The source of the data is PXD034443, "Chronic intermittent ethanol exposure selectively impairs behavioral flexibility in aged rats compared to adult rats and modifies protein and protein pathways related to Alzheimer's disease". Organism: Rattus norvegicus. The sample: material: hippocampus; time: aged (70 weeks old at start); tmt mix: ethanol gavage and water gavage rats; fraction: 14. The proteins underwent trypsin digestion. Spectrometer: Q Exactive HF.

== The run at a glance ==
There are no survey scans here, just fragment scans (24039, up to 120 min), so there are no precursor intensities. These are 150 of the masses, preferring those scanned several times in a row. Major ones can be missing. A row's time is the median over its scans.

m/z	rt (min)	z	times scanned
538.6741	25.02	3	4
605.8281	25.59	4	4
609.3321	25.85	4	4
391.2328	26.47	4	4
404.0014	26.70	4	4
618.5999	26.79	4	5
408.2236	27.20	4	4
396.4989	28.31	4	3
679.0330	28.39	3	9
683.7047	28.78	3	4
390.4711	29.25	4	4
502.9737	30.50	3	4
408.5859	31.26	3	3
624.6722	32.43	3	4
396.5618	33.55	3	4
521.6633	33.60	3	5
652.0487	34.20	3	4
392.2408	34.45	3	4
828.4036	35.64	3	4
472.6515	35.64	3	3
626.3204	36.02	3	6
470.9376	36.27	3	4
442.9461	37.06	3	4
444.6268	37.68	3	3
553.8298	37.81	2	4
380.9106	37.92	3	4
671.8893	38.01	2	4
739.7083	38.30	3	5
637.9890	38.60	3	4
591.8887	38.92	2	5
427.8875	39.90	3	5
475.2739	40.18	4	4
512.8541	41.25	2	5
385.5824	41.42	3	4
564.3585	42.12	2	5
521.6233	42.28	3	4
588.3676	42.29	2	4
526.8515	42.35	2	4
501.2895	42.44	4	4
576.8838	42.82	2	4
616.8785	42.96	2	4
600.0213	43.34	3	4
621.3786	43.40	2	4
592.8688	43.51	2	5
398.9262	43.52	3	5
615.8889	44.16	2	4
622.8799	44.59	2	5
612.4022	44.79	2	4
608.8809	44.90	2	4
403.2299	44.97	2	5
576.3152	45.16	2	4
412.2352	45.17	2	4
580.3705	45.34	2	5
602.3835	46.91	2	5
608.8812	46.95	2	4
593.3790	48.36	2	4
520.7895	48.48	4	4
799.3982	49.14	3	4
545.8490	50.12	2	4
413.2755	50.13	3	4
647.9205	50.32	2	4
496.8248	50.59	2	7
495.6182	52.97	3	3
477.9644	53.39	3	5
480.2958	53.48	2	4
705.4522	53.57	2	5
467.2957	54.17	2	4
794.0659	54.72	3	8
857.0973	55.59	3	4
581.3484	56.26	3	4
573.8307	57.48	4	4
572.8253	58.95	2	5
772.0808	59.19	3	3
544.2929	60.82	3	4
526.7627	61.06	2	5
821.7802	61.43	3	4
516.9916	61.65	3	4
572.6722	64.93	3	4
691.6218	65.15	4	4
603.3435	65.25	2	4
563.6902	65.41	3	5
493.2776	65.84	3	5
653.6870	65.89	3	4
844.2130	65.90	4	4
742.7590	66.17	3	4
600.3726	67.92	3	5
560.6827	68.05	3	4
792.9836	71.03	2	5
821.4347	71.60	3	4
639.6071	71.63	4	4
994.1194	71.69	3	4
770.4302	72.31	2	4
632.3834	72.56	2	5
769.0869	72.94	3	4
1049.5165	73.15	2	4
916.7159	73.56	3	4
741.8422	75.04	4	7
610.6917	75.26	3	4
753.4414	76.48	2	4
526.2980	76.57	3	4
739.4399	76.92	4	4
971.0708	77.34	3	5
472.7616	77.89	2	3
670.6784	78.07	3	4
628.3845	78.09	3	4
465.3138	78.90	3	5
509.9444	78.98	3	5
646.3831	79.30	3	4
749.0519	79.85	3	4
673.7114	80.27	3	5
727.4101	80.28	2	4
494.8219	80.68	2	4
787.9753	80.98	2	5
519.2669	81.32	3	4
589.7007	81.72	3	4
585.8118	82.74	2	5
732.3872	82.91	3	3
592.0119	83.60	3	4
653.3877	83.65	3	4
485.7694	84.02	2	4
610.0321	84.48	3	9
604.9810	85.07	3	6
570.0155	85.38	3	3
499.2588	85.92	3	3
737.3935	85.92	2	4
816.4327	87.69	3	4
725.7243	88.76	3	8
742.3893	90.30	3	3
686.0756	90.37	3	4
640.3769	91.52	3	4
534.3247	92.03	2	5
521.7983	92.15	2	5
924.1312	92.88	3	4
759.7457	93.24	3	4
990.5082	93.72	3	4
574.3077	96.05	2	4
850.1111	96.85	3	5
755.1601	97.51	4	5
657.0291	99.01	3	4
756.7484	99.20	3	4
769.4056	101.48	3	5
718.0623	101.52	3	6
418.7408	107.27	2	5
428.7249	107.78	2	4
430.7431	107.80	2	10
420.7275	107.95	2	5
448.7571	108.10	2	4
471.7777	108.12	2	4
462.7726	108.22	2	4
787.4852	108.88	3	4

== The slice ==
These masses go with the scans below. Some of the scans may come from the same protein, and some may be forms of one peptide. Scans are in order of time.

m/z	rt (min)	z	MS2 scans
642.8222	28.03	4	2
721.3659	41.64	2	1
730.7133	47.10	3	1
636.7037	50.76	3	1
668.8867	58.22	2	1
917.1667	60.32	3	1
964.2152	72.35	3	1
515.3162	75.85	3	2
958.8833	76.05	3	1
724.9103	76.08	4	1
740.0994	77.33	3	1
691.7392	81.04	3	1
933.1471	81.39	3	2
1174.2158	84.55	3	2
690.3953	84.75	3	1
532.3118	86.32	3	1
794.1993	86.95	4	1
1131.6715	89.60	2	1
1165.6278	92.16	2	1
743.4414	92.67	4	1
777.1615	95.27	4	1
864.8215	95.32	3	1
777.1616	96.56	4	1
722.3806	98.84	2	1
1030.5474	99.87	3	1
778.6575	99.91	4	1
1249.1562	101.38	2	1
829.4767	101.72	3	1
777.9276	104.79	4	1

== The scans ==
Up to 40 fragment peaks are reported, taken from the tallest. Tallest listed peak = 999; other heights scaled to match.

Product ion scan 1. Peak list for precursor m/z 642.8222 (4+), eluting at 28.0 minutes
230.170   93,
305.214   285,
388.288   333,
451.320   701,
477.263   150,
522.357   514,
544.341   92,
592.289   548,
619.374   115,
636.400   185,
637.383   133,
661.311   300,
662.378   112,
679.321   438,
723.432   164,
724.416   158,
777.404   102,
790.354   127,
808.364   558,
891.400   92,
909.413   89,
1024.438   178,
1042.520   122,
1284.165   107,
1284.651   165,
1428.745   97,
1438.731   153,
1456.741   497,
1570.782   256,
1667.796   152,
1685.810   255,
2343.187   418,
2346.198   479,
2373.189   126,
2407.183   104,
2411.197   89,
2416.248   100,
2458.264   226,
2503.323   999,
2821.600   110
Assigned peaks: 451.32 -> y1; 522.36 -> y2; 636.40 -> y3; 723.43 -> y4; 477.26 -> b2; 592.29 -> b3; 679.32 -> b4; 808.36 -> b5; 909.41 -> b6; 1024.44 -> b7; 1456.74 -> b8; 1570.78 -> b9; 1685.81 -> b10; 619.37 -> y3-NH3; 661.31 -> b4-H2O; 790.35 -> b5-H2O; 891.40 -> b6-H2O; 1438.73 -> b8-H2O; 1667.80 -> b10-H2O; 1428.75 -> a8; 662.38 -> int DK[TMTpro]N; 777.40 -> int DK[TMTpro]NN[Deamidated]; 305.21 -> cleaved tag
Putative IDs:
1) [TMTpro]-GDDSETDK[TMTpro]NN[Deamidated]C[Carbamidomethyl]SNAK[TMTpro]	favoured
2) [TMTpro]-GDDSETDK[TMTpro]NNC[Carbamidomethyl]SN[Deamidated]AK[TMTpro]	outside chance
3) [TMTpro]-GDDSETDK[TMTpro]N[Deamidated]NC[Carbamidomethyl]SNAK[TMTpro]	outside chance

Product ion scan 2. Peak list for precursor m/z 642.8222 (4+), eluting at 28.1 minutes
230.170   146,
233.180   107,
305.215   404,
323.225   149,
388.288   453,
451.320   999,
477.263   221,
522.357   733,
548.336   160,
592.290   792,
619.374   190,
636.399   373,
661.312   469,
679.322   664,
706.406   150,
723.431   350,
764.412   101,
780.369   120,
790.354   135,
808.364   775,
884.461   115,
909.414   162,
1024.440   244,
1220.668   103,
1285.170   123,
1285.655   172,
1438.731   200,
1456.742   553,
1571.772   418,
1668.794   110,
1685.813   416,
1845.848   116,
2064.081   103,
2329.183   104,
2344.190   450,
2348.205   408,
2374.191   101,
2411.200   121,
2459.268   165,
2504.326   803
Assigned peaks: 451.32 -> y1; 522.36 -> y2; 636.40 -> y3; 723.43 -> y4; 477.26 -> b2; 592.29 -> b3; 679.32 -> b4; 808.36 -> b5; 909.41 -> b6; 1024.44 -> b7; 1456.74 -> b8; 1571.77 -> b9; 1685.81 -> b10; 1845.85 -> b11; 619.37 -> y3-NH3; 706.41 -> y4-NH3; 764.41 -> y8-NH3++; 661.31 -> b4-H2O; 790.35 -> b5-H2O; 1438.73 -> b8-H2O; 1668.79 -> b10-NH3; 780.37 -> a5; 548.34 -> int DK[TMTpro]; 305.22 -> cleaved tag
Putative IDs:
1) [TMTpro]-GDDSETDK[TMTpro]N[Deamidated]NC[Carbamidomethyl]SNAK[TMTpro]	favoured
2) [TMTpro]-GDDSETDK[TMTpro]NN[Deamidated]C[Carbamidomethyl]SNAK[TMTpro]	outside chance

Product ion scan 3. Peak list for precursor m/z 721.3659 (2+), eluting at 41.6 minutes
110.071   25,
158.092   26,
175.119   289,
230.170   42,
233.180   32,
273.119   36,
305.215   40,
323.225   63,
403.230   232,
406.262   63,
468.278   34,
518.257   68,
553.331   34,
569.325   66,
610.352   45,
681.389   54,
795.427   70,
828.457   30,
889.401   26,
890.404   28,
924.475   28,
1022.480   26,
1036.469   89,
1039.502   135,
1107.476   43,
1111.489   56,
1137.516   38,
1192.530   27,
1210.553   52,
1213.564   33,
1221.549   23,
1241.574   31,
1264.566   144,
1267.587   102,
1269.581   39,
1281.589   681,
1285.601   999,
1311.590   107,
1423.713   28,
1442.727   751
Assigned peaks: 175.12 -> y1; 403.23 -> y3; 518.26 -> y4; 889.40 -> y8; 1036.47 -> y9; 406.26 -> b1; 553.33 -> b2; 610.35 -> b3; 681.39 -> b4; 795.43 -> b5; 924.48 -> b6; 1039.50 -> b7; 158.09 -> y1-NH3; 273.12 -> y2-NH3; 1022.48 -> b7-NH3; 305.22 -> cleaved tag; 890.40 -> y8 isotope
Putative IDs:
1) [TMTpro]-TFGANEDIDR	secure

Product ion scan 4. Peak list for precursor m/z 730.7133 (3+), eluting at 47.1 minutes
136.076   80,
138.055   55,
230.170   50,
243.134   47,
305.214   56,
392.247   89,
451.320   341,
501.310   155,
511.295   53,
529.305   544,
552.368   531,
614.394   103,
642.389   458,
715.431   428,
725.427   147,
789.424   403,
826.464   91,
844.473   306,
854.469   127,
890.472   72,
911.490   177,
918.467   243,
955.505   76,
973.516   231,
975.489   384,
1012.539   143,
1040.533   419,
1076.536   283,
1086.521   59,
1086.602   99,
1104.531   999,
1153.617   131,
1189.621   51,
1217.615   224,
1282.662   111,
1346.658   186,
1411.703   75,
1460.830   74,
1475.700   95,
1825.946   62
Assigned peaks: 451.32 -> y1; 552.37 -> y2; 715.43 -> y3; 844.47 -> y4; 973.52 -> y5; 1086.60 -> y6; 392.25 -> b1; 529.31 -> b2; 642.39 -> b3; 789.42 -> b4; 918.47 -> b5; 975.49 -> b6; 1104.53 -> b7; 1217.62 -> b8; 1346.66 -> b9; 1475.70 -> b10; 826.46 -> y4-H2O; 955.51 -> y5-H2O; 511.30 -> b2-H2O; 725.43 -> b4-CH4SO; 854.47 -> b5-CH4SO; 911.49 -> b6-CH4SO; 1040.53 -> b7-CH4SO; 1086.52 -> b7-H2O; 1153.62 -> b8-CH4SO; 1282.66 -> b9-CH4SO; 1411.70 -> b10-CH4SO; 501.31 -> a2; 614.39 -> a3; 890.47 -> a5; 1076.54 -> a7; 1189.62 -> a8; 243.13 -> int EL; 136.08 -> imm Y; 305.21 -> cleaved tag
Putative IDs:
1) [TMTpro]-SHLM[Oxidation]EGELEEYTK[TMTpro]	secure

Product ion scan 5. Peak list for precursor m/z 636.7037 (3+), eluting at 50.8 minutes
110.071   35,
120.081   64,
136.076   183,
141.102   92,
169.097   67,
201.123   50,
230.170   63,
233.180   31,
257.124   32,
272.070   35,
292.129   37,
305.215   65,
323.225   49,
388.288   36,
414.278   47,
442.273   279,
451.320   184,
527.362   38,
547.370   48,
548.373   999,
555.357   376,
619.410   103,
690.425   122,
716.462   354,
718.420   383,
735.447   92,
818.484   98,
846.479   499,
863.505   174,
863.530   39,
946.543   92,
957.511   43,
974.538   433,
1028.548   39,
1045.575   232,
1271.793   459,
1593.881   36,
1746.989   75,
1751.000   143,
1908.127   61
Assigned peaks: 451.32 -> y1; 548.37 -> y2; 619.41 -> y3; 716.46 -> y4; 863.53 -> y5; 442.27 -> b1; 555.36 -> b2; 718.42 -> b3; 846.48 -> b4; 974.54 -> b5; 1045.58 -> b6; 957.51 -> b5-NH3; 1028.55 -> b6-NH3; 414.28 -> a1; 527.36 -> a2; 690.43 -> a3; 818.48 -> a4; 946.54 -> a5; 141.10 -> int PA-CO; 169.10 -> int PA; 257.12 -> int QQ; 292.13 -> int YQ; 110.07 -> imm H; 120.08 -> imm F; 136.08 -> imm Y; 305.22 -> cleaved tag
Putative IDs:
1) [TMTpro]-HLYQQAFPAPK[TMTpro]	secure

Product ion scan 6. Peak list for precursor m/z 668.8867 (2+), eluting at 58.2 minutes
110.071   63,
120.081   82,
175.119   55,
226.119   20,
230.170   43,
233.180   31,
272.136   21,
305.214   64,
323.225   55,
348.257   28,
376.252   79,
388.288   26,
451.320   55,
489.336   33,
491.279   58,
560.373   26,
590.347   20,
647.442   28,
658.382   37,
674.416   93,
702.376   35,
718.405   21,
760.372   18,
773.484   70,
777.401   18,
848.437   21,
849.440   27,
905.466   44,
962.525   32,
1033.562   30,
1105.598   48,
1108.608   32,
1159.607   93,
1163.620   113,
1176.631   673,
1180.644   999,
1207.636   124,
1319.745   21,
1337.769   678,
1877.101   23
Assigned peaks: 175.12 -> y1; 777.40 -> y6; 848.44 -> y7; 376.25 -> b1; 489.34 -> b2; 560.37 -> b3; 674.42 -> b4; 773.48 -> b5; 272.14 -> y2-NH3; 760.37 -> y6-NH3; 348.26 -> a1; 120.08 -> imm F; 305.21 -> cleaved tag
Putative IDs:
1) [TMTpro]-AIANVFQNR	probable

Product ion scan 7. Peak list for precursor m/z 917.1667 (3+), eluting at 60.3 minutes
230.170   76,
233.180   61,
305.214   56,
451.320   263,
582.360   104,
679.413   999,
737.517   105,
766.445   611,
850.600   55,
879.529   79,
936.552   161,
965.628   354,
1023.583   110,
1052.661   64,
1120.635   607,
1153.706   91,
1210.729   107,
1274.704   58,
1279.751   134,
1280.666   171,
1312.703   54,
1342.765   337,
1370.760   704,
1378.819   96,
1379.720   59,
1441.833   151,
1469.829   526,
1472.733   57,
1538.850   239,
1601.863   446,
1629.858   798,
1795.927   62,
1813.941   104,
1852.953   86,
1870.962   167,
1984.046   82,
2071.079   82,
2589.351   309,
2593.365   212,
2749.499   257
Assigned peaks: 451.32 -> y1; 582.36 -> y2; 679.41 -> y3; 766.45 -> y4; 879.53 -> y5; 936.55 -> y6; 1023.58 -> y7; 1120.64 -> y8; 1280.67 -> y9; 737.52 -> b1; 850.60 -> b2; 965.63 -> b3; 1052.66 -> b4; 1153.71 -> b5; 1210.73 -> b6; 1370.76 -> b7; 1469.83 -> b8; 1629.86 -> b9; 1813.94 -> b11; 1870.96 -> b12; 1984.05 -> b13; 2071.08 -> b14; 1795.93 -> b11-H2O; 1852.95 -> b12-H2O; 1342.77 -> a7; 1441.83 -> a8; 1601.86 -> a9; 2749.50 -> precursor; 305.21 -> cleaved tag
Putative IDs:
1) [TMTpro]-K[TMTpro]LDSTGC[Carbamidomethyl]VC[Carbamidomethyl]PSGLSPMK[TMTpro]	secure

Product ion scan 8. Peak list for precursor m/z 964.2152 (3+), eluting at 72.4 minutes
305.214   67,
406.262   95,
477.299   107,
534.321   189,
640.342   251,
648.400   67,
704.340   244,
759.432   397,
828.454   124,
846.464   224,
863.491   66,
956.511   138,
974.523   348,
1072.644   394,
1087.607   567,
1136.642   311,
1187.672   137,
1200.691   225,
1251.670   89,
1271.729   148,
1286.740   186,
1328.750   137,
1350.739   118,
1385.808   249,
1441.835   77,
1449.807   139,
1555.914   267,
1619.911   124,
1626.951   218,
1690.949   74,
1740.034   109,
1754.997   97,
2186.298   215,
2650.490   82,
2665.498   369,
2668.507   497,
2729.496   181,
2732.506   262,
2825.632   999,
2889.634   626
Assigned peaks: 704.34 -> y6; 1136.64 -> y7; 1251.67 -> y8; 1350.74 -> y9; 1449.81 -> y10; 1619.91 -> y12; 1690.95 -> y13; 406.26 -> b1; 477.30 -> b2; 534.32 -> b3; 759.43 -> b5; 846.46 -> b6; 974.52 -> b7; 1087.61 -> b8; 1200.69 -> b9; 1271.73 -> b10; 1328.75 -> b11; 1441.84 -> b12; 1755.00 -> b15; 640.34 -> y6-CH4SO; 1072.64 -> y7-CH4SO; 1187.67 -> y8-CH4SO; 1286.74 -> y9-CH4SO; 1385.81 -> y10-CH4SO; 1555.91 -> y12-CH4SO; 1626.95 -> y13-CH4SO; 1740.03 -> y14-CH4SO; 828.45 -> b6-H2O; 956.51 -> b7-H2O; 305.21 -> cleaved tag
Putative IDs:
1) [TMTpro]-TAGPQSQLLAGIVVDK[TMTpro]PPSTM[Oxidation]R	secure

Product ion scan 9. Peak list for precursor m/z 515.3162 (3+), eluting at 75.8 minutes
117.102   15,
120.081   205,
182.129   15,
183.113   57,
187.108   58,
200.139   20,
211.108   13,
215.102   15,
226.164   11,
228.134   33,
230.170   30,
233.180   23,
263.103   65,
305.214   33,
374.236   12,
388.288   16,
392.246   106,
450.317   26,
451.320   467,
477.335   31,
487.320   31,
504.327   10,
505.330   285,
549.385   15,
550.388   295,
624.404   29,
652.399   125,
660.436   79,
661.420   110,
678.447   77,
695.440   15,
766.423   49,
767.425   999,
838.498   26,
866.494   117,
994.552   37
Assigned peaks: 451.32 -> y1; 226.16 -> y1++; 550.39 -> y2; 678.45 -> y3; 392.25 -> b1; 505.33 -> b2; 652.40 -> b3; 767.43 -> b4; 866.49 -> b5; 994.55 -> b6; 660.44 -> y3-H2O; 661.42 -> y3-NH3; 487.32 -> b2-H2O; 477.34 -> a2; 624.40 -> a3; 838.50 -> a5; 187.11 -> int DV-CO; 200.14 -> int VQ-CO; 215.10 -> int DV; 228.13 -> int VQ; 263.10 -> int FD; 120.08 -> imm F; 305.21 -> cleaved tag
Putative IDs:
1) [TMTpro]-SLFDVQVK[TMTpro]	secure

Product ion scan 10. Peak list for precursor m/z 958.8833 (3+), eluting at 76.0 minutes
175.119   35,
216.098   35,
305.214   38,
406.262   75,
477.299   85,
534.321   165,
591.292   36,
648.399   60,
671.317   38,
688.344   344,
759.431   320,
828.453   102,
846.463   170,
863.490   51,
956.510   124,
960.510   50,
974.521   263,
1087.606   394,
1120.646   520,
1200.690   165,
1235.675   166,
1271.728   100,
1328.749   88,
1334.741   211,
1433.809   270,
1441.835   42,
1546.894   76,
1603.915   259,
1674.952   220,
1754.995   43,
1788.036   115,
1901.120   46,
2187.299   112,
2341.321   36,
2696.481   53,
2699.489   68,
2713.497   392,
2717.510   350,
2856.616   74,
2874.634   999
Against scan 8, the neutral mass is about 16.00 Da lighter. The peaks in common include that scan's b6, b7, b8, b9, b10, b11, b12 and b15. Moved by the same mass: scan 8's y6 to 688.34, y7 to 1120.65, y8 to 1235.68, y9 to 1334.74, y10 to 1433.81.
Assigned peaks: 175.12 -> y1; 591.29 -> y5; 688.34 -> y6; 1120.65 -> y7; 1235.68 -> y8; 1334.74 -> y9; 1433.81 -> y10; 1546.89 -> y11; 1603.92 -> y12; 1674.95 -> y13; 1788.04 -> y14; 1901.12 -> y15; 2341.32 -> y19; 406.26 -> b1; 477.30 -> b2; 534.32 -> b3; 759.43 -> b5; 846.46 -> b6; 974.52 -> b7; 1087.61 -> b8; 1200.69 -> b9; 1271.73 -> b10; 1328.75 -> b11; 1441.84 -> b12; 1755.00 -> b15; 2187.30 -> b16; 671.32 -> y6-NH3; 828.45 -> b6-H2O; 956.51 -> b7-H2O; 2874.63 -> precursor; 216.10 -> int QS; 305.21 -> cleaved tag
Putative IDs:
1) [TMTpro]-TAGPQSQLLAGIVVDK[TMTpro]PPSTMR	secure

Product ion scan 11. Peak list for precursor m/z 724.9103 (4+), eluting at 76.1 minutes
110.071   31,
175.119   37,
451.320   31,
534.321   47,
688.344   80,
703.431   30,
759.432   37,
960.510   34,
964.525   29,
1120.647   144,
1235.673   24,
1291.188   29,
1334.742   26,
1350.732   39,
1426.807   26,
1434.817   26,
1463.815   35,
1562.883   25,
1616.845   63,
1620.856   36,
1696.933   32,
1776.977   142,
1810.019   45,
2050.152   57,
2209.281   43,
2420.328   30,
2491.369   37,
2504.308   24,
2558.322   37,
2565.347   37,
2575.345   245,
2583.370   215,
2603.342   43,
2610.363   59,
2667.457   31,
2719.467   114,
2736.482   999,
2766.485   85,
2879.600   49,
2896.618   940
Assigned peaks: nothing assigned
Putative IDs: no confident match

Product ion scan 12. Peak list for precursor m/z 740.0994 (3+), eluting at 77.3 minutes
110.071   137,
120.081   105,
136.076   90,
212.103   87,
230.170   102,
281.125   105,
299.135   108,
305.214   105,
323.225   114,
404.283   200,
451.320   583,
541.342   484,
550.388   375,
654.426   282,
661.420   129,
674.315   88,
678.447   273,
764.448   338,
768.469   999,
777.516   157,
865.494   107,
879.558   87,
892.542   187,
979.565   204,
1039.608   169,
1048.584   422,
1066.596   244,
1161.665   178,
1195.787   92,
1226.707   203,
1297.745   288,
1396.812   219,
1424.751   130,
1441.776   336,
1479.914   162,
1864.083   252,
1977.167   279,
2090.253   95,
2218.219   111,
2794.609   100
Against scan 9, the neutral mass is about 674.35 Da heavier. Shared peaks include that scan's y1, y2 and y3. Moved by the same mass: scan 9's b1 to 1066.60 (b7 here), b4 to 1441.78 (b10 here).
Assigned peaks: 451.32 -> y1; 550.39 -> y2; 678.45 -> y3; 777.52 -> y4; 892.54 -> y5; 1039.61 -> y6; 404.28 -> b1; 541.34 -> b2; 654.43 -> b3; 768.47 -> b4; 979.57 -> b6; 1066.60 -> b7; 1441.78 -> b10; 661.42 -> y3-NH3; 1048.58 -> b7-H2O; 1161.67 -> b8-H2O; 1424.75 -> b10-NH3; 212.10 -> int NP; 281.13 -> int PNS-H2O; 299.14 -> int PNS; 674.32 -> int PNSLFD; 110.07 -> imm H; 120.08 -> imm F; 305.21 -> cleaved tag
Putative IDs:
1) [TMTpro]-VHINPNSLFDVQVK[TMTpro]	secure

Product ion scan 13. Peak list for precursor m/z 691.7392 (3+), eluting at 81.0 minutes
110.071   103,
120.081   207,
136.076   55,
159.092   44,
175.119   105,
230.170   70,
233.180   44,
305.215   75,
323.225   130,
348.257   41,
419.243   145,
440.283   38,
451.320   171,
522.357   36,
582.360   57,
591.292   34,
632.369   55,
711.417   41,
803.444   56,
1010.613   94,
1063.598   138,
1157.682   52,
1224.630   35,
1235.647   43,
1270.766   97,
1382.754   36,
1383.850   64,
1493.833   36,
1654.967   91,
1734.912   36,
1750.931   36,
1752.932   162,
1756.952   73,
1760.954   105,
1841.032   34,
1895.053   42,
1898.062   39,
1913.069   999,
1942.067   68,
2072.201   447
Assigned peaks: 175.12 -> y1; 419.24 -> y3; 591.29 -> y5; 803.44 -> y7; 1063.60 -> y9; 1235.65 -> y11; 1010.61 -> b4; 1157.68 -> b5; 1270.77 -> b6; 1383.85 -> b7; 1654.97 -> b10; 120.08 -> imm F; 305.22 -> cleaved tag
Putative IDs:
1) [TMTpro]-TK[TMTpro]GDFILVGDLMR	secure

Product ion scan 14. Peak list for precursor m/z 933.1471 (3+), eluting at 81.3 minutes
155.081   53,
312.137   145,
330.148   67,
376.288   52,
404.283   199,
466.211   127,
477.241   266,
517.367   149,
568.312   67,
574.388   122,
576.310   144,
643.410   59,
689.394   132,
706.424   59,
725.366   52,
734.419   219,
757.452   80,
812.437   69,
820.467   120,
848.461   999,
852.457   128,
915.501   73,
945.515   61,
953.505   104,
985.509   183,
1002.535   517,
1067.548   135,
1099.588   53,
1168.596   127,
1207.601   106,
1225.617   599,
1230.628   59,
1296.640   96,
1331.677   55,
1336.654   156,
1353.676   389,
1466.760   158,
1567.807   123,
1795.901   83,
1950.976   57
Assigned peaks: 477.24 -> y5; 576.31 -> y6; 689.39 -> y7; 852.46 -> y8; 953.51 -> y9; 1067.55 -> y10; 1168.60 -> y11; 1225.62 -> y12; 1353.68 -> y13; 1466.76 -> y14; 1567.81 -> y15; 1795.90 -> y17; 404.28 -> b1; 517.37 -> b2; 574.39 -> b3; 734.42 -> b4; 848.46 -> b5; 945.52 -> b6; 1002.54 -> b7; 1099.59 -> b8; 1230.63 -> b9; 1331.68 -> b10; 1207.60 -> y12-H2O; 1336.65 -> y13-NH3; 725.37 -> y14-NH3++; 985.51 -> b7-NH3; 376.29 -> a1; 706.42 -> a4; 820.47 -> a5; 155.08 -> int PG; 312.14 -> int PMT-H2O; 330.15 -> int PMT
Putative IDs:
1) [TMTpro]-VLGC[Carbamidomethyl]NPGPMTLQGTNTYLVGTGSR	secure

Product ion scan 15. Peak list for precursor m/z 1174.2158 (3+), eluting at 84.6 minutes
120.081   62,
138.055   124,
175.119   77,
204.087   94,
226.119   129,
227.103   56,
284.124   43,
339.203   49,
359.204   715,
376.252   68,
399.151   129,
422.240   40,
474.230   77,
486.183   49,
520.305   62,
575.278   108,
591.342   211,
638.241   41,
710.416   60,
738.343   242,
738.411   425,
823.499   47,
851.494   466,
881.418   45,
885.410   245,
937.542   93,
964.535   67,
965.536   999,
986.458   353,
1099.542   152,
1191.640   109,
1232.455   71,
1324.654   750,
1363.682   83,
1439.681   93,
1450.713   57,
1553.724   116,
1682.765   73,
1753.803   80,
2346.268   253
Assigned peaks: 175.12 -> y1; 359.20 -> y3; 474.23 -> y4; 575.28 -> y5; 738.34 -> y6; 885.41 -> y7; 986.46 -> y8; 1099.54 -> y9; 1324.65 -> y11; 1439.68 -> y12; 1553.72 -> y13; 1682.77 -> y14; 1753.80 -> y15; 376.25 -> b1; 520.31 -> b3; 591.34 -> b4; 738.41 -> b5; 851.49 -> b6; 965.54 -> b7; 1191.64 -> b9; 1363.68 -> b11; 1450.71 -> b12; 710.42 -> a5; 823.50 -> a6; 937.54 -> a7; 226.12 -> int PQ; 227.10 -> int PE; 284.12 -> int PEG; 339.20 -> int PQL; 399.15 -> int PEGD; 486.18 -> int PEGDS; 120.08 -> imm F
Putative IDs:
1) [TMTpro]-AGSAFLNPEGDSSTEAENDPQLTFYTDPSR	secure

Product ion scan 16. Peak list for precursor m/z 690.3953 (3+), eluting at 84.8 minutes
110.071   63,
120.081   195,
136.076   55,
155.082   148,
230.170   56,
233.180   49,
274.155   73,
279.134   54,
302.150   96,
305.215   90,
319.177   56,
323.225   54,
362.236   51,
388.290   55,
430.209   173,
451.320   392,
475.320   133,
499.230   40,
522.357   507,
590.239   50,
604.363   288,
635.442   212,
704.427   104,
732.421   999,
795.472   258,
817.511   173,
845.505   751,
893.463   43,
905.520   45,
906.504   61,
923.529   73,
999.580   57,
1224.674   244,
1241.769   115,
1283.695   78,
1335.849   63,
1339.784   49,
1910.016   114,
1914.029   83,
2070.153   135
Assigned peaks: 451.32 -> y1; 522.36 -> y2; 635.44 -> y3; 795.47 -> y4; 923.53 -> y5; 1224.67 -> y8; 362.24 -> b1; 475.32 -> b2; 604.36 -> b3; 732.42 -> b4; 845.51 -> b5; 999.58 -> b7; 906.50 -> y5-NH3; 704.43 -> a4; 817.51 -> a5; 155.08 -> int PG; 302.15 -> int PGF; 430.21 -> int PGFQ; 590.24 -> int PGFQC[Carbamidomethyl]; 120.08 -> imm F; 305.22 -> cleaved tag
Putative IDs:
1) [TMTpro]-GLEQIPGFQC[Carbamidomethyl]LAK[TMTpro]	secure

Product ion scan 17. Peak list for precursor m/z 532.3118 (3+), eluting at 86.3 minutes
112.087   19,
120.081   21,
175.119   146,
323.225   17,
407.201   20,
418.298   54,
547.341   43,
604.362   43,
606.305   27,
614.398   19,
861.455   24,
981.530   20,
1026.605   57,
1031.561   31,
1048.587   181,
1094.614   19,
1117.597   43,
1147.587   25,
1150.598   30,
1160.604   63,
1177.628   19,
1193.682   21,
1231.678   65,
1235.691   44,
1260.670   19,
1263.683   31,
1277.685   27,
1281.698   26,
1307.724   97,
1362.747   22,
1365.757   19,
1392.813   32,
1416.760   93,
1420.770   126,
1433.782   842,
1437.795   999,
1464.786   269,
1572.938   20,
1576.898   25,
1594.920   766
Assigned peaks: nothing assigned
Putative IDs: no reliable match

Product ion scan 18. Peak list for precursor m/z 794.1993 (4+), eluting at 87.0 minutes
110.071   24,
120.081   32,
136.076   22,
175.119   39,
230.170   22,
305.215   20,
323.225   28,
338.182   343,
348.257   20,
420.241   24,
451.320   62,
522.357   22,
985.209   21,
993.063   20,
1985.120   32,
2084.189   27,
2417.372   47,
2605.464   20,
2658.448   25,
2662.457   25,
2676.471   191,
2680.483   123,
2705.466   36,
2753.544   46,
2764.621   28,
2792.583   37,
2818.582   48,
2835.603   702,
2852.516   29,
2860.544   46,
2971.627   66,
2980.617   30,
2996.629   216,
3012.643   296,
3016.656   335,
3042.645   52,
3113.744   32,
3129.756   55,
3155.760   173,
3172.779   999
Assigned peaks: 175.12 -> y1; 338.18 -> y2; 1985.12 -> b13; 993.06 -> b13++; 2084.19 -> b14; 2818.58 -> b21-H2O; 136.08 -> imm Y; 305.22 -> cleaved tag
Putative IDs:
1) [TMTpro]-DK[TMTpro]PVTVVQSIGTEVIGTLRPDYR, carrying a sodium ion in place of a proton (+21.982 Da) at an undetermined site	uncertain

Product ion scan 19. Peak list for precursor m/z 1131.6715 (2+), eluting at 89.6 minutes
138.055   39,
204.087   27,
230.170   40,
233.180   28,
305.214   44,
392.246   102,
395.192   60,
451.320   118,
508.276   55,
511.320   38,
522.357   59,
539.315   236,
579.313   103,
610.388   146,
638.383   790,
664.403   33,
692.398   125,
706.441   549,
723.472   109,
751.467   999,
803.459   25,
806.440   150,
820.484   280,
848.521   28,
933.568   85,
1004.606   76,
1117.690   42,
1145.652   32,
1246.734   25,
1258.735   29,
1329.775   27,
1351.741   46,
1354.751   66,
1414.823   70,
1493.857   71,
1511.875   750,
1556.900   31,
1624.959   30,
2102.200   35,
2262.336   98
Assigned peaks: 451.32 -> y1; 522.36 -> y2; 706.44 -> y4; 820.48 -> y5; 933.57 -> y6; 1004.61 -> y7; 1117.69 -> y8; 1246.73 -> y9; 1414.82 -> y11; 1511.88 -> y12; 1624.96 -> y13; 392.25 -> b1; 539.32 -> b2; 638.38 -> b3; 751.47 -> b4; 848.52 -> b5; 1145.65 -> b8; 1258.74 -> b9; 1329.78 -> b10; 1556.90 -> b12; 803.46 -> y5-NH3; 1493.86 -> y12-H2O; 511.32 -> a2; 610.39 -> a3; 723.47 -> a4; 2262.34 -> precursor; 395.19 -> int PPAE; 508.28 -> int PPAEL; 579.31 -> int PPAELA; 305.21 -> cleaved tag
Putative IDs:
1) [TMTpro]-SFVIPPAELAINPSAK[TMTpro]	secure

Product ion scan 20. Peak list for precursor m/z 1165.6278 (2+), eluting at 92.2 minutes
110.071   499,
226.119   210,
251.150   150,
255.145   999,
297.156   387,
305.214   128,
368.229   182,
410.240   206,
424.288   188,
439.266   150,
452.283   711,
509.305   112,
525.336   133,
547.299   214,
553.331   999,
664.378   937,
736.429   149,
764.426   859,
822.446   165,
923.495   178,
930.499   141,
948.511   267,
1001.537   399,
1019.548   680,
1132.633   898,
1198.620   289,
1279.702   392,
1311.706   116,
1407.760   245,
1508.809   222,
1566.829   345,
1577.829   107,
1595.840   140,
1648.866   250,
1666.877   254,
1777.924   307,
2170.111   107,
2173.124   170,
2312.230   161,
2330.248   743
Assigned peaks: 255.15 -> y2; 368.23 -> y3; 439.27 -> y4; 664.38 -> y6; 822.45 -> y8; 923.50 -> y9; 1198.62 -> y11; 1311.71 -> y12; 1566.83 -> y15; 1777.92 -> y17; 452.28 -> b1; 553.33 -> b2; 764.43 -> b4; 948.51 -> b6; 1019.55 -> b7; 1132.63 -> b8; 1279.70 -> b9; 1407.76 -> b10; 1508.81 -> b11; 1595.84 -> b12; 1666.88 -> b13; 930.50 -> b6-H2O; 1001.54 -> b7-H2O; 1577.83 -> b12-H2O; 1648.87 -> b13-H2O; 424.29 -> a1; 525.34 -> a2; 736.43 -> a4; 2330.25 -> precursor; 226.12 -> int PQ; 251.15 -> int LH; 297.16 -> int APQ; 410.24 -> int PQAL; 547.30 -> int PQALH; 110.07 -> imm H; 305.21 -> cleaved tag
Putative IDs:
1) [TMTpro]-FTPNPSAIFQTSAPQALHV	secure

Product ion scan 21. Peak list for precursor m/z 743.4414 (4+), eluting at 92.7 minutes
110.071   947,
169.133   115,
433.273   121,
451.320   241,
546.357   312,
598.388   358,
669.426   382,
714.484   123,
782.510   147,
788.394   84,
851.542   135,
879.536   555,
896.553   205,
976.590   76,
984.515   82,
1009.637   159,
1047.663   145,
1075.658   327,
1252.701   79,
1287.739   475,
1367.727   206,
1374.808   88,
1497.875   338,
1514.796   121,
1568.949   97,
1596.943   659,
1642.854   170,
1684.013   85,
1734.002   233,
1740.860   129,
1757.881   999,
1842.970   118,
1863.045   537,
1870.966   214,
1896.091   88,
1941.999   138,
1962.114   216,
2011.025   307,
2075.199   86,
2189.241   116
Assigned peaks: 451.32 -> y1; 598.39 -> y2; 669.43 -> y3; 782.51 -> y4; 896.55 -> y5; 1009.64 -> y6; 1374.81 -> y9; 1684.01 -> y12; 1896.09 -> y14; 433.27 -> b1; 546.36 -> b2; 879.54 -> b5; 976.59 -> b6; 1075.66 -> b7; 1287.74 -> b9; 1497.88 -> b11; 1596.94 -> b12; 1734.00 -> b13; 1863.05 -> b14; 1962.11 -> b15; 2075.20 -> b16; 2189.24 -> b17; 1568.95 -> y11-H2O; 851.54 -> a5; 1047.66 -> a7; 110.07 -> imm H
Putative IDs:
1) [TMTpro]-QIPVHPVPDPLVHEVLNLAFK[TMTpro]	secure

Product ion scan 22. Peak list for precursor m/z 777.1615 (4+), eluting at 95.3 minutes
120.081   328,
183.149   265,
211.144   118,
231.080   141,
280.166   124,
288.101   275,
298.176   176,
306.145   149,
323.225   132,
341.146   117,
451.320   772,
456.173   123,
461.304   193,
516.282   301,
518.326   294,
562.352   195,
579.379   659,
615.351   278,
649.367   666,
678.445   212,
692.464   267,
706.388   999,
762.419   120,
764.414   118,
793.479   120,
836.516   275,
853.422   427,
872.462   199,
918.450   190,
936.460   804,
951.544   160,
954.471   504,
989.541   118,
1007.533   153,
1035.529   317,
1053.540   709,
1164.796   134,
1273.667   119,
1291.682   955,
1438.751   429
Assigned peaks: 451.32 -> y1; 579.38 -> y2; 692.46 -> y3; 836.52 -> y5; 951.54 -> y6; 1291.68 -> y9; 1438.75 -> y10; 461.30 -> b2; 518.33 -> b3; 649.37 -> b4; 706.39 -> b5; 853.42 -> b6; 954.47 -> b7; 1053.54 -> b8; 562.35 -> y2-NH3; 1273.67 -> y9-H2O; 936.46 -> b7-H2O; 989.54 -> b8-CH4SO; 1035.53 -> b8-H2O; 183.15 -> int PI-CO; 211.14 -> int PI; 280.17 -> int TVP-H2O; 298.18 -> int TVP; 306.15 -> int SFA; 341.15 -> int PNE; 456.17 -> int PNED; 516.28 -> int PISFA; 615.35 -> int PISFAV; 120.08 -> imm F
Putative IDs:
1) [TMTpro]-GVGMGM[Oxidation]TVPISFAVFPNEDGSLQK[TMTpro]	secure

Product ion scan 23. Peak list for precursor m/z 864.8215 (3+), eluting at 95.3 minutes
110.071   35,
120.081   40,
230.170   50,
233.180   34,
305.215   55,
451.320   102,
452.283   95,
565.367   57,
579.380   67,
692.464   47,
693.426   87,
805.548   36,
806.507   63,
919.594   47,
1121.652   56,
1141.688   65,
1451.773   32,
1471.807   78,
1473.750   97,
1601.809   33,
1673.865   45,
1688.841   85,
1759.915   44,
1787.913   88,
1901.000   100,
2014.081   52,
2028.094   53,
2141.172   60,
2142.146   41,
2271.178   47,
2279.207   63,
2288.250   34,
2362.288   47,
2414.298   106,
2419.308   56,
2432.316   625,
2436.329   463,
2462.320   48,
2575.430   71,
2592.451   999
Assigned peaks: 451.32 -> y1; 579.38 -> y2; 692.46 -> y3; 805.55 -> y4; 1471.81 -> y10; 1673.87 -> y12; 2028.09 -> y15; 2141.17 -> y16; 452.28 -> b1; 565.37 -> b2; 693.43 -> b3; 806.51 -> b4; 919.59 -> b5; 1121.65 -> b7; 1473.75 -> b10; 1601.81 -> b11; 1688.84 -> b12; 1787.91 -> b13; 1901.00 -> b14; 2014.08 -> b15; 2142.15 -> b16; 1759.92 -> a13; 2592.45 -> precursor; 120.08 -> imm F; 305.22 -> cleaved tag
Putative IDs:
1) [TMTpro]-FIQLLSDQSDQSVLIQK[TMTpro] plus a sodium ion in place of a proton (+21.982 Da), site not determined	probable

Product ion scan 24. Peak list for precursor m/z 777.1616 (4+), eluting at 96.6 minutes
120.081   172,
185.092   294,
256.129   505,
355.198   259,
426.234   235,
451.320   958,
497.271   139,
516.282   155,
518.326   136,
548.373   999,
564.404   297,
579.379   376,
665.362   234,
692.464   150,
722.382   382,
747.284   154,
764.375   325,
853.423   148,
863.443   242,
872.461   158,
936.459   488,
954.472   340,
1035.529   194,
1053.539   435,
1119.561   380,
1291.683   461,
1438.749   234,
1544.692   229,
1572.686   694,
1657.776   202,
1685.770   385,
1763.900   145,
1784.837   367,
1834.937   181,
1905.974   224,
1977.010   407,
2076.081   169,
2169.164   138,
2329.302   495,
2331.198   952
Same precursor as scan 22. A modification may sit on another residue here, which would move the fragments between the two sites. The peaks in common include scan 22's b6, b7, b8, y1, y2, y3, y9 and y10.
Assigned peaks: 451.32 -> y1; 579.38 -> y2; 692.46 -> y3; 1291.68 -> y9; 1438.75 -> y10; 518.33 -> b3; 665.36 -> b4; 722.38 -> b5; 853.42 -> b6; 954.47 -> b7; 1053.54 -> b8; 936.46 -> b7-H2O; 1035.53 -> b8-H2O; 516.28 -> int PISFA; 120.08 -> imm F
Putative IDs:
1) [TMTpro]-GVGM[Oxidation]GMTVPISFAVFPNEDGSLQK[TMTpro]	probable

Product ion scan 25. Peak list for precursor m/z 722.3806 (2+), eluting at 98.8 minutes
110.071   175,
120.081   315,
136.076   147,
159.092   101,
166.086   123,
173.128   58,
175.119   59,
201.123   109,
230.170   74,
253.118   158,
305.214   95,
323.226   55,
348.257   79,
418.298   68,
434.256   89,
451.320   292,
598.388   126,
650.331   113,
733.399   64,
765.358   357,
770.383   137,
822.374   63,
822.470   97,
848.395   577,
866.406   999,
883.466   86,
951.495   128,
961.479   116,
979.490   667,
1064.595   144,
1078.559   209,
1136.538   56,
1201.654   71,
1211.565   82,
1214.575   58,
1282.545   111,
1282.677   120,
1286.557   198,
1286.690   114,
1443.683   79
Assigned peaks: 166.09 -> y1; 253.12 -> y2; 434.26 -> b1; 650.33 -> b3; 765.36 -> b4; 866.41 -> b5; 979.49 -> b6; 1078.56 -> b7; 848.40 -> b5-H2O; 961.48 -> b6-H2O; 951.50 -> a6; 173.13 -> int LS-CO; 201.12 -> int LS; 120.08 -> imm F; 305.21 -> cleaved tag
Putative IDs:
1) [TMTpro]-ETDDTLVLSF	secure

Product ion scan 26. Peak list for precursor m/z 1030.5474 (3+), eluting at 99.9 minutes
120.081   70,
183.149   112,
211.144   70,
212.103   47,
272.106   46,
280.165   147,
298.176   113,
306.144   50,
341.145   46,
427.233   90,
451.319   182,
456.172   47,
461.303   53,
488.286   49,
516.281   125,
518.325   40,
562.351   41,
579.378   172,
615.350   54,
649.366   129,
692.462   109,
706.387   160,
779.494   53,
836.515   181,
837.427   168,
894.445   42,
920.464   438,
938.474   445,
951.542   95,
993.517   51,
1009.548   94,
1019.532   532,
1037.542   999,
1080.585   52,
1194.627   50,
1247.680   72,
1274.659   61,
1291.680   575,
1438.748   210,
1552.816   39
Relative to scan 22, this peptide measures about 16.00 Da lighter. The peaks in common include that scan's b5, y1, y2, y3, y5, y6, y9 and y10. Moved by the same mass: scan 22's b6 to 837.43, b7 to 938.47, b8 to 1037.54.
Assigned peaks: 451.32 -> y1; 579.38 -> y2; 692.46 -> y3; 779.49 -> y4; 836.52 -> y5; 951.54 -> y6; 1080.59 -> y7; 1194.63 -> y8; 1291.68 -> y9; 1438.75 -> y10; 461.30 -> b2; 518.33 -> b3; 649.37 -> b4; 706.39 -> b5; 837.43 -> b6; 938.47 -> b7; 1037.54 -> b8; 1247.68 -> b10; 1552.82 -> b13; 562.35 -> y2-NH3; 1274.66 -> y9-NH3; 920.46 -> b7-H2O; 1019.53 -> b8-H2O; 1009.55 -> a8; 183.15 -> int PI-CO; 211.14 -> int PI; 212.10 -> int PN; 280.17 -> int TVP-H2O; 298.18 -> int TVP; 306.14 -> int SFA; 341.15 -> int PNE; 456.17 -> int PNED; 516.28 -> int PISFA; 615.35 -> int PISFAV; 120.08 -> imm F
Putative IDs:
1) [TMTpro]-GVGMGMTVPISFAVFPNEDGSLQK[TMTpro]	secure

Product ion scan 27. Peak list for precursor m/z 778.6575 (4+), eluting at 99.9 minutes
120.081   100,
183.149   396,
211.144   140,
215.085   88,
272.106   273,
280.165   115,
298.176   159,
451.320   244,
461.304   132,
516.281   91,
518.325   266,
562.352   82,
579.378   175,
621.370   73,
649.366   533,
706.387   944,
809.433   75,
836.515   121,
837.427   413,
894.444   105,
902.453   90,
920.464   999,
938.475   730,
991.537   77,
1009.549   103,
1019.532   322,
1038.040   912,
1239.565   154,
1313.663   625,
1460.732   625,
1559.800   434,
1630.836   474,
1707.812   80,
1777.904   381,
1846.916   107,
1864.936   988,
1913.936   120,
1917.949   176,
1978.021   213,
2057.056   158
Against scan 26, the neutral mass is about 21.98 Da heavier. Shared peaks include that scan's b3, b4, b5, b6, b7, y1, y2 and y5. Moved by the same mass: that scan's y9 to 1313.66, y10 to 1460.73.
Assigned peaks: 451.32 -> y1; 579.38 -> y2; 836.52 -> y5; 1313.66 -> y9; 1460.73 -> y10; 1559.80 -> y11; 1630.84 -> y12; 1777.90 -> y13; 1864.94 -> y14; 1978.02 -> y15; 1038.04 -> y16++; 461.30 -> b2; 518.33 -> b3; 649.37 -> b4; 706.39 -> b5; 837.43 -> b6; 938.48 -> b7; 562.35 -> y2-NH3; 1846.92 -> y14-H2O; 2057.06 -> y16-H2O; 920.46 -> b7-H2O; 1019.53 -> b8-H2O; 621.37 -> a4; 809.43 -> a6; 183.15 -> int PI-CO; 211.14 -> int PI; 280.17 -> int TVP-H2O; 298.18 -> int TVP; 516.28 -> int PISFA; 120.08 -> imm F
Putative IDs:
1) [TMTpro]-GVGMGMTVPISFAVFPNEDGSLQK[TMTpro], carrying a sodium ion in place of a proton (+21.982 Da) at an undetermined site	probable

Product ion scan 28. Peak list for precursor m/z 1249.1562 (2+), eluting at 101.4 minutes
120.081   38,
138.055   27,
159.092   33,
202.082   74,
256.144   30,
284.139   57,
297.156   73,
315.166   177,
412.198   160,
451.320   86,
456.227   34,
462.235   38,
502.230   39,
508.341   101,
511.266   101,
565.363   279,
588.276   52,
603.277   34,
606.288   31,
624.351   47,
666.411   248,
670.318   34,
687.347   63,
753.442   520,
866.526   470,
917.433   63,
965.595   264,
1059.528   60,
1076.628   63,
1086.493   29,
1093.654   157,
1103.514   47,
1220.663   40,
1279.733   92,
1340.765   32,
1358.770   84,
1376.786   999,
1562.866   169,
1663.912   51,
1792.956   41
Assigned peaks: 451.32 -> y1; 508.34 -> y2; 565.36 -> y3; 666.41 -> y4; 753.44 -> y5; 866.53 -> y6; 965.60 -> y7; 1093.65 -> y8; 1279.73 -> y9; 1376.79 -> y10; 1562.87 -> y11; 1663.91 -> y12; 1792.96 -> y13; 202.08 -> b2; 315.17 -> b3; 462.24 -> b4; 606.29 -> b6; 1076.63 -> y8-NH3; 1358.77 -> y10-H2O; 297.16 -> b3-H2O; 502.23 -> b5-NH3; 588.28 -> b6-H2O; 687.35 -> b7-H2O; 917.43 -> b9-H2O; 1103.51 -> b10-H2O; 256.14 -> int WP-CO; 284.14 -> int WP; 412.20 -> int PWQ; 511.27 -> int PWQV; 624.35 -> int PWQVL; 120.08 -> imm F; 159.09 -> imm W
Putative IDs:
1) NSLFGSVETWPWQVLSTGGK[TMTpro]	secure

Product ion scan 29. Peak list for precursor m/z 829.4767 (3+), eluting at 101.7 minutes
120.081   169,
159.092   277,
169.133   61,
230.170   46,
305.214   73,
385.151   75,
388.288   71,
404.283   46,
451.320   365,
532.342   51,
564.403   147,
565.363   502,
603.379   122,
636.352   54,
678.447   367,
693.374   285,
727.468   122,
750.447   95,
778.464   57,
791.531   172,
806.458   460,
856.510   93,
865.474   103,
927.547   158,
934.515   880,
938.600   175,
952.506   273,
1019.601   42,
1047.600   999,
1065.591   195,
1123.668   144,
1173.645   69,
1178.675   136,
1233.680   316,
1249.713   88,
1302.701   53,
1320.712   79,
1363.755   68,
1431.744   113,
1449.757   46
Assigned peaks: 451.32 -> y1; 565.36 -> y2; 678.45 -> y3; 791.53 -> y4; 938.60 -> y5; 636.35 -> b3; 693.37 -> b4; 806.46 -> b5; 934.52 -> b6; 1047.60 -> b7; 1233.68 -> b8; 1320.71 -> b9; 1449.76 -> b10; 1302.70 -> b9-H2O; 1431.74 -> b10-H2O; 778.46 -> a5; 1019.60 -> a7; 120.08 -> imm F; 159.09 -> imm W; 305.21 -> cleaved tag
Putative IDs:
1) [TMTpro]-ETTGIQIWSEVFLINK[TMTpro]	secure

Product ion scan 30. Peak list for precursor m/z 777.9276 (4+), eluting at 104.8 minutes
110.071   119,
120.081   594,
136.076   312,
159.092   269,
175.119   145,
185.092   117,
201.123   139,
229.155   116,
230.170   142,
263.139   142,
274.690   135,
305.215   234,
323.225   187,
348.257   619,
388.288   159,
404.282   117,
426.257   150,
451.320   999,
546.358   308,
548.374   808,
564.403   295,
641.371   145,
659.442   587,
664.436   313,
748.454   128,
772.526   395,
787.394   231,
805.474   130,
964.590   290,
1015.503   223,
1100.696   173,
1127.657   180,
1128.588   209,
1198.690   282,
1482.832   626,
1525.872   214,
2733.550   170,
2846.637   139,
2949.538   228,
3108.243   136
Assigned peaks: 451.32 -> y1; 548.37 -> y2; 274.69 -> y2++; 805.47 -> y4; 546.36 -> b3; 659.44 -> b4; 772.53 -> b5; 1100.70 -> b8; 348.26 -> a1; 201.12 -> int LS; 159.09 -> imm W; 305.22 -> cleaved tag
Putative IDs:
1) [TMTpro]-AGLILSQLGDLSSWC[Carbamidomethyl]N[Deamidated]GLLQEPK[TMTpro]	probable

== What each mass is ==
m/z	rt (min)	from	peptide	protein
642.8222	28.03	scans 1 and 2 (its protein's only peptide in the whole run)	[TMTpro]-GDDSETDK[TMTpro]N[Deamidated]NC[Carbamidomethyl]SNAK[TMTpro] (site uncertain)	Kcna4 (rests on one peptide)
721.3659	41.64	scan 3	[TMTpro]-TFGANEDIDR	Fryl
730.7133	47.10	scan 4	[TMTpro]-SHLM[Oxidation]EGELEEYTK[TMTpro]	Add3
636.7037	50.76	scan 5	[TMTpro]-HLYQQAFPAPK[TMTpro]	Atl1
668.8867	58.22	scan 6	[TMTpro]-AIANVFQNR	Fryl
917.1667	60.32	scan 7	[TMTpro]-K[TMTpro]LDSTGC[Carbamidomethyl]VC[Carbamidomethyl]PSGLSPMK[TMTpro]	Astn1
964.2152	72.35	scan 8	[TMTpro]-TAGPQSQLLAGIVVDK[TMTpro]PPSTM[Oxidation]R	Add3
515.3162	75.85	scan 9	[TMTpro]-SLFDVQVK[TMTpro]	Pygm
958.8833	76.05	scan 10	[TMTpro]-TAGPQSQLLAGIVVDK[TMTpro]PPSTMR	Add3
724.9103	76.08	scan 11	no label	-
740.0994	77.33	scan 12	[TMTpro]-VHINPNSLFDVQVK[TMTpro]	Pygm
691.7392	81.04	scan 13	[TMTpro]-TK[TMTpro]GDFILVGDLMR	Ddb1
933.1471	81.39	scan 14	[TMTpro]-VLGC[Carbamidomethyl]NPGPMTLQGTNTYLVGTGSR	Lactb2
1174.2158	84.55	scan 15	[TMTpro]-AGSAFLNPEGDSSTEAENDPQLTFYTDPSR	Astn1
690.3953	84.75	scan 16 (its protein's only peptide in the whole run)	[TMTpro]-GLEQIPGFQC[Carbamidomethyl]LAK[TMTpro]	Rbbp9 (rests on one peptide)
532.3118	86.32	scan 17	no label	-
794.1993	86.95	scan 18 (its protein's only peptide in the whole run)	[TMTpro]-DK[TMTpro]PVTVVQSIGTEVIGTLRPDYR + a sodium ion in place of a proton (+21.982 Da) (site open) (only a guess)	Hepacam, if the peptide is right (rests on one peptide)
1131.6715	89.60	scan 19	[TMTpro]-SFVIPPAELAINPSAK[TMTpro]	Astn1
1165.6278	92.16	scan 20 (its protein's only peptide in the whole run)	[TMTpro]-FTPNPSAIFQTSAPQALHV	Map6d1 (rests on one peptide)
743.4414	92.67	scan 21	[TMTpro]-QIPVHPVPDPLVHEVLNLAFK[TMTpro]	Fryl
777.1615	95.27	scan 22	[TMTpro]-GVGMGM[Oxidation]TVPISFAVFPNEDGSLQK[TMTpro]	Hebp1
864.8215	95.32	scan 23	[TMTpro]-FIQLLSDQSDQSVLIQK[TMTpro] with a sodium ion in place of a proton (+21.982 Da) (unlocalised)	Ipo7
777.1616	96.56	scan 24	[TMTpro]-GVGM[Oxidation]GMTVPISFAVFPNEDGSLQK[TMTpro]	Hebp1
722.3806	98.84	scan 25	[TMTpro]-ETDDTLVLSF	Ddb1
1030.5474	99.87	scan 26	[TMTpro]-GVGMGMTVPISFAVFPNEDGSLQK[TMTpro]	Hebp1
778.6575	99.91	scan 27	[TMTpro]-GVGMGMTVPISFAVFPNEDGSLQK[TMTpro] with a sodium ion in place of a proton (+21.982 Da) (unlocalised)	Hebp1
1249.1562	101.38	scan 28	NSLFGSVETWPWQVLSTGGK[TMTpro]	Hebp1
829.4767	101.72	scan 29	[TMTpro]-ETTGIQIWSEVFLINK[TMTpro]	Atl1
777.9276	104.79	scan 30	[TMTpro]-AGLILSQLGDLSSWC[Carbamidomethyl]N[Deamidated]GLLQEPK[TMTpro]	Astn1

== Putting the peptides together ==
- Scans 3, 6 and 21: 3 peptides of FRY like transcription coactivator (Fryl, D3ZQY4). These scans cover residues 235-255, 1304-1312 and 2917-2926 of its 3118 residues.
- Scans 4, 8 and 10: 2 peptides of Gamma-adducin (Add3, Q62847). These scans cover residues 518-539 and 555-567 of its 705 residues.
- Scans 5 and 29: 2 peptides of Atlastin-1 (Atl1, Q6PST4). These scans cover residues 119-134 and 536-546 of its 558 residues.
- Scans 7, 15, 19 and 30: 4 peptides of RCG46046 (Astn1, A6ID38). These scans cover residues 338-367, 557-572, 630-646 and 1226-1248 of its 1302 residues.
- Scans 9 and 12: 2 peptides of Glycogen phosphorylase, muscle form (Pygm, P09812). These scans cover residues 556-569 of its 842 residues.
- Scans 13 and 25: 2 peptides of DNA damage-binding protein 1 (Ddb1, Q9ESW0). These scans cover residues 420-429 and 916-928 of its 1140 residues.
- Scans 22, 24, 26, 27 and 28: 2 peptides of Heme-binding protein 1 (Hebp1, A0A9K3Y6Z3). These scans cover residues 7-26 and 73-96 of its 190 residues.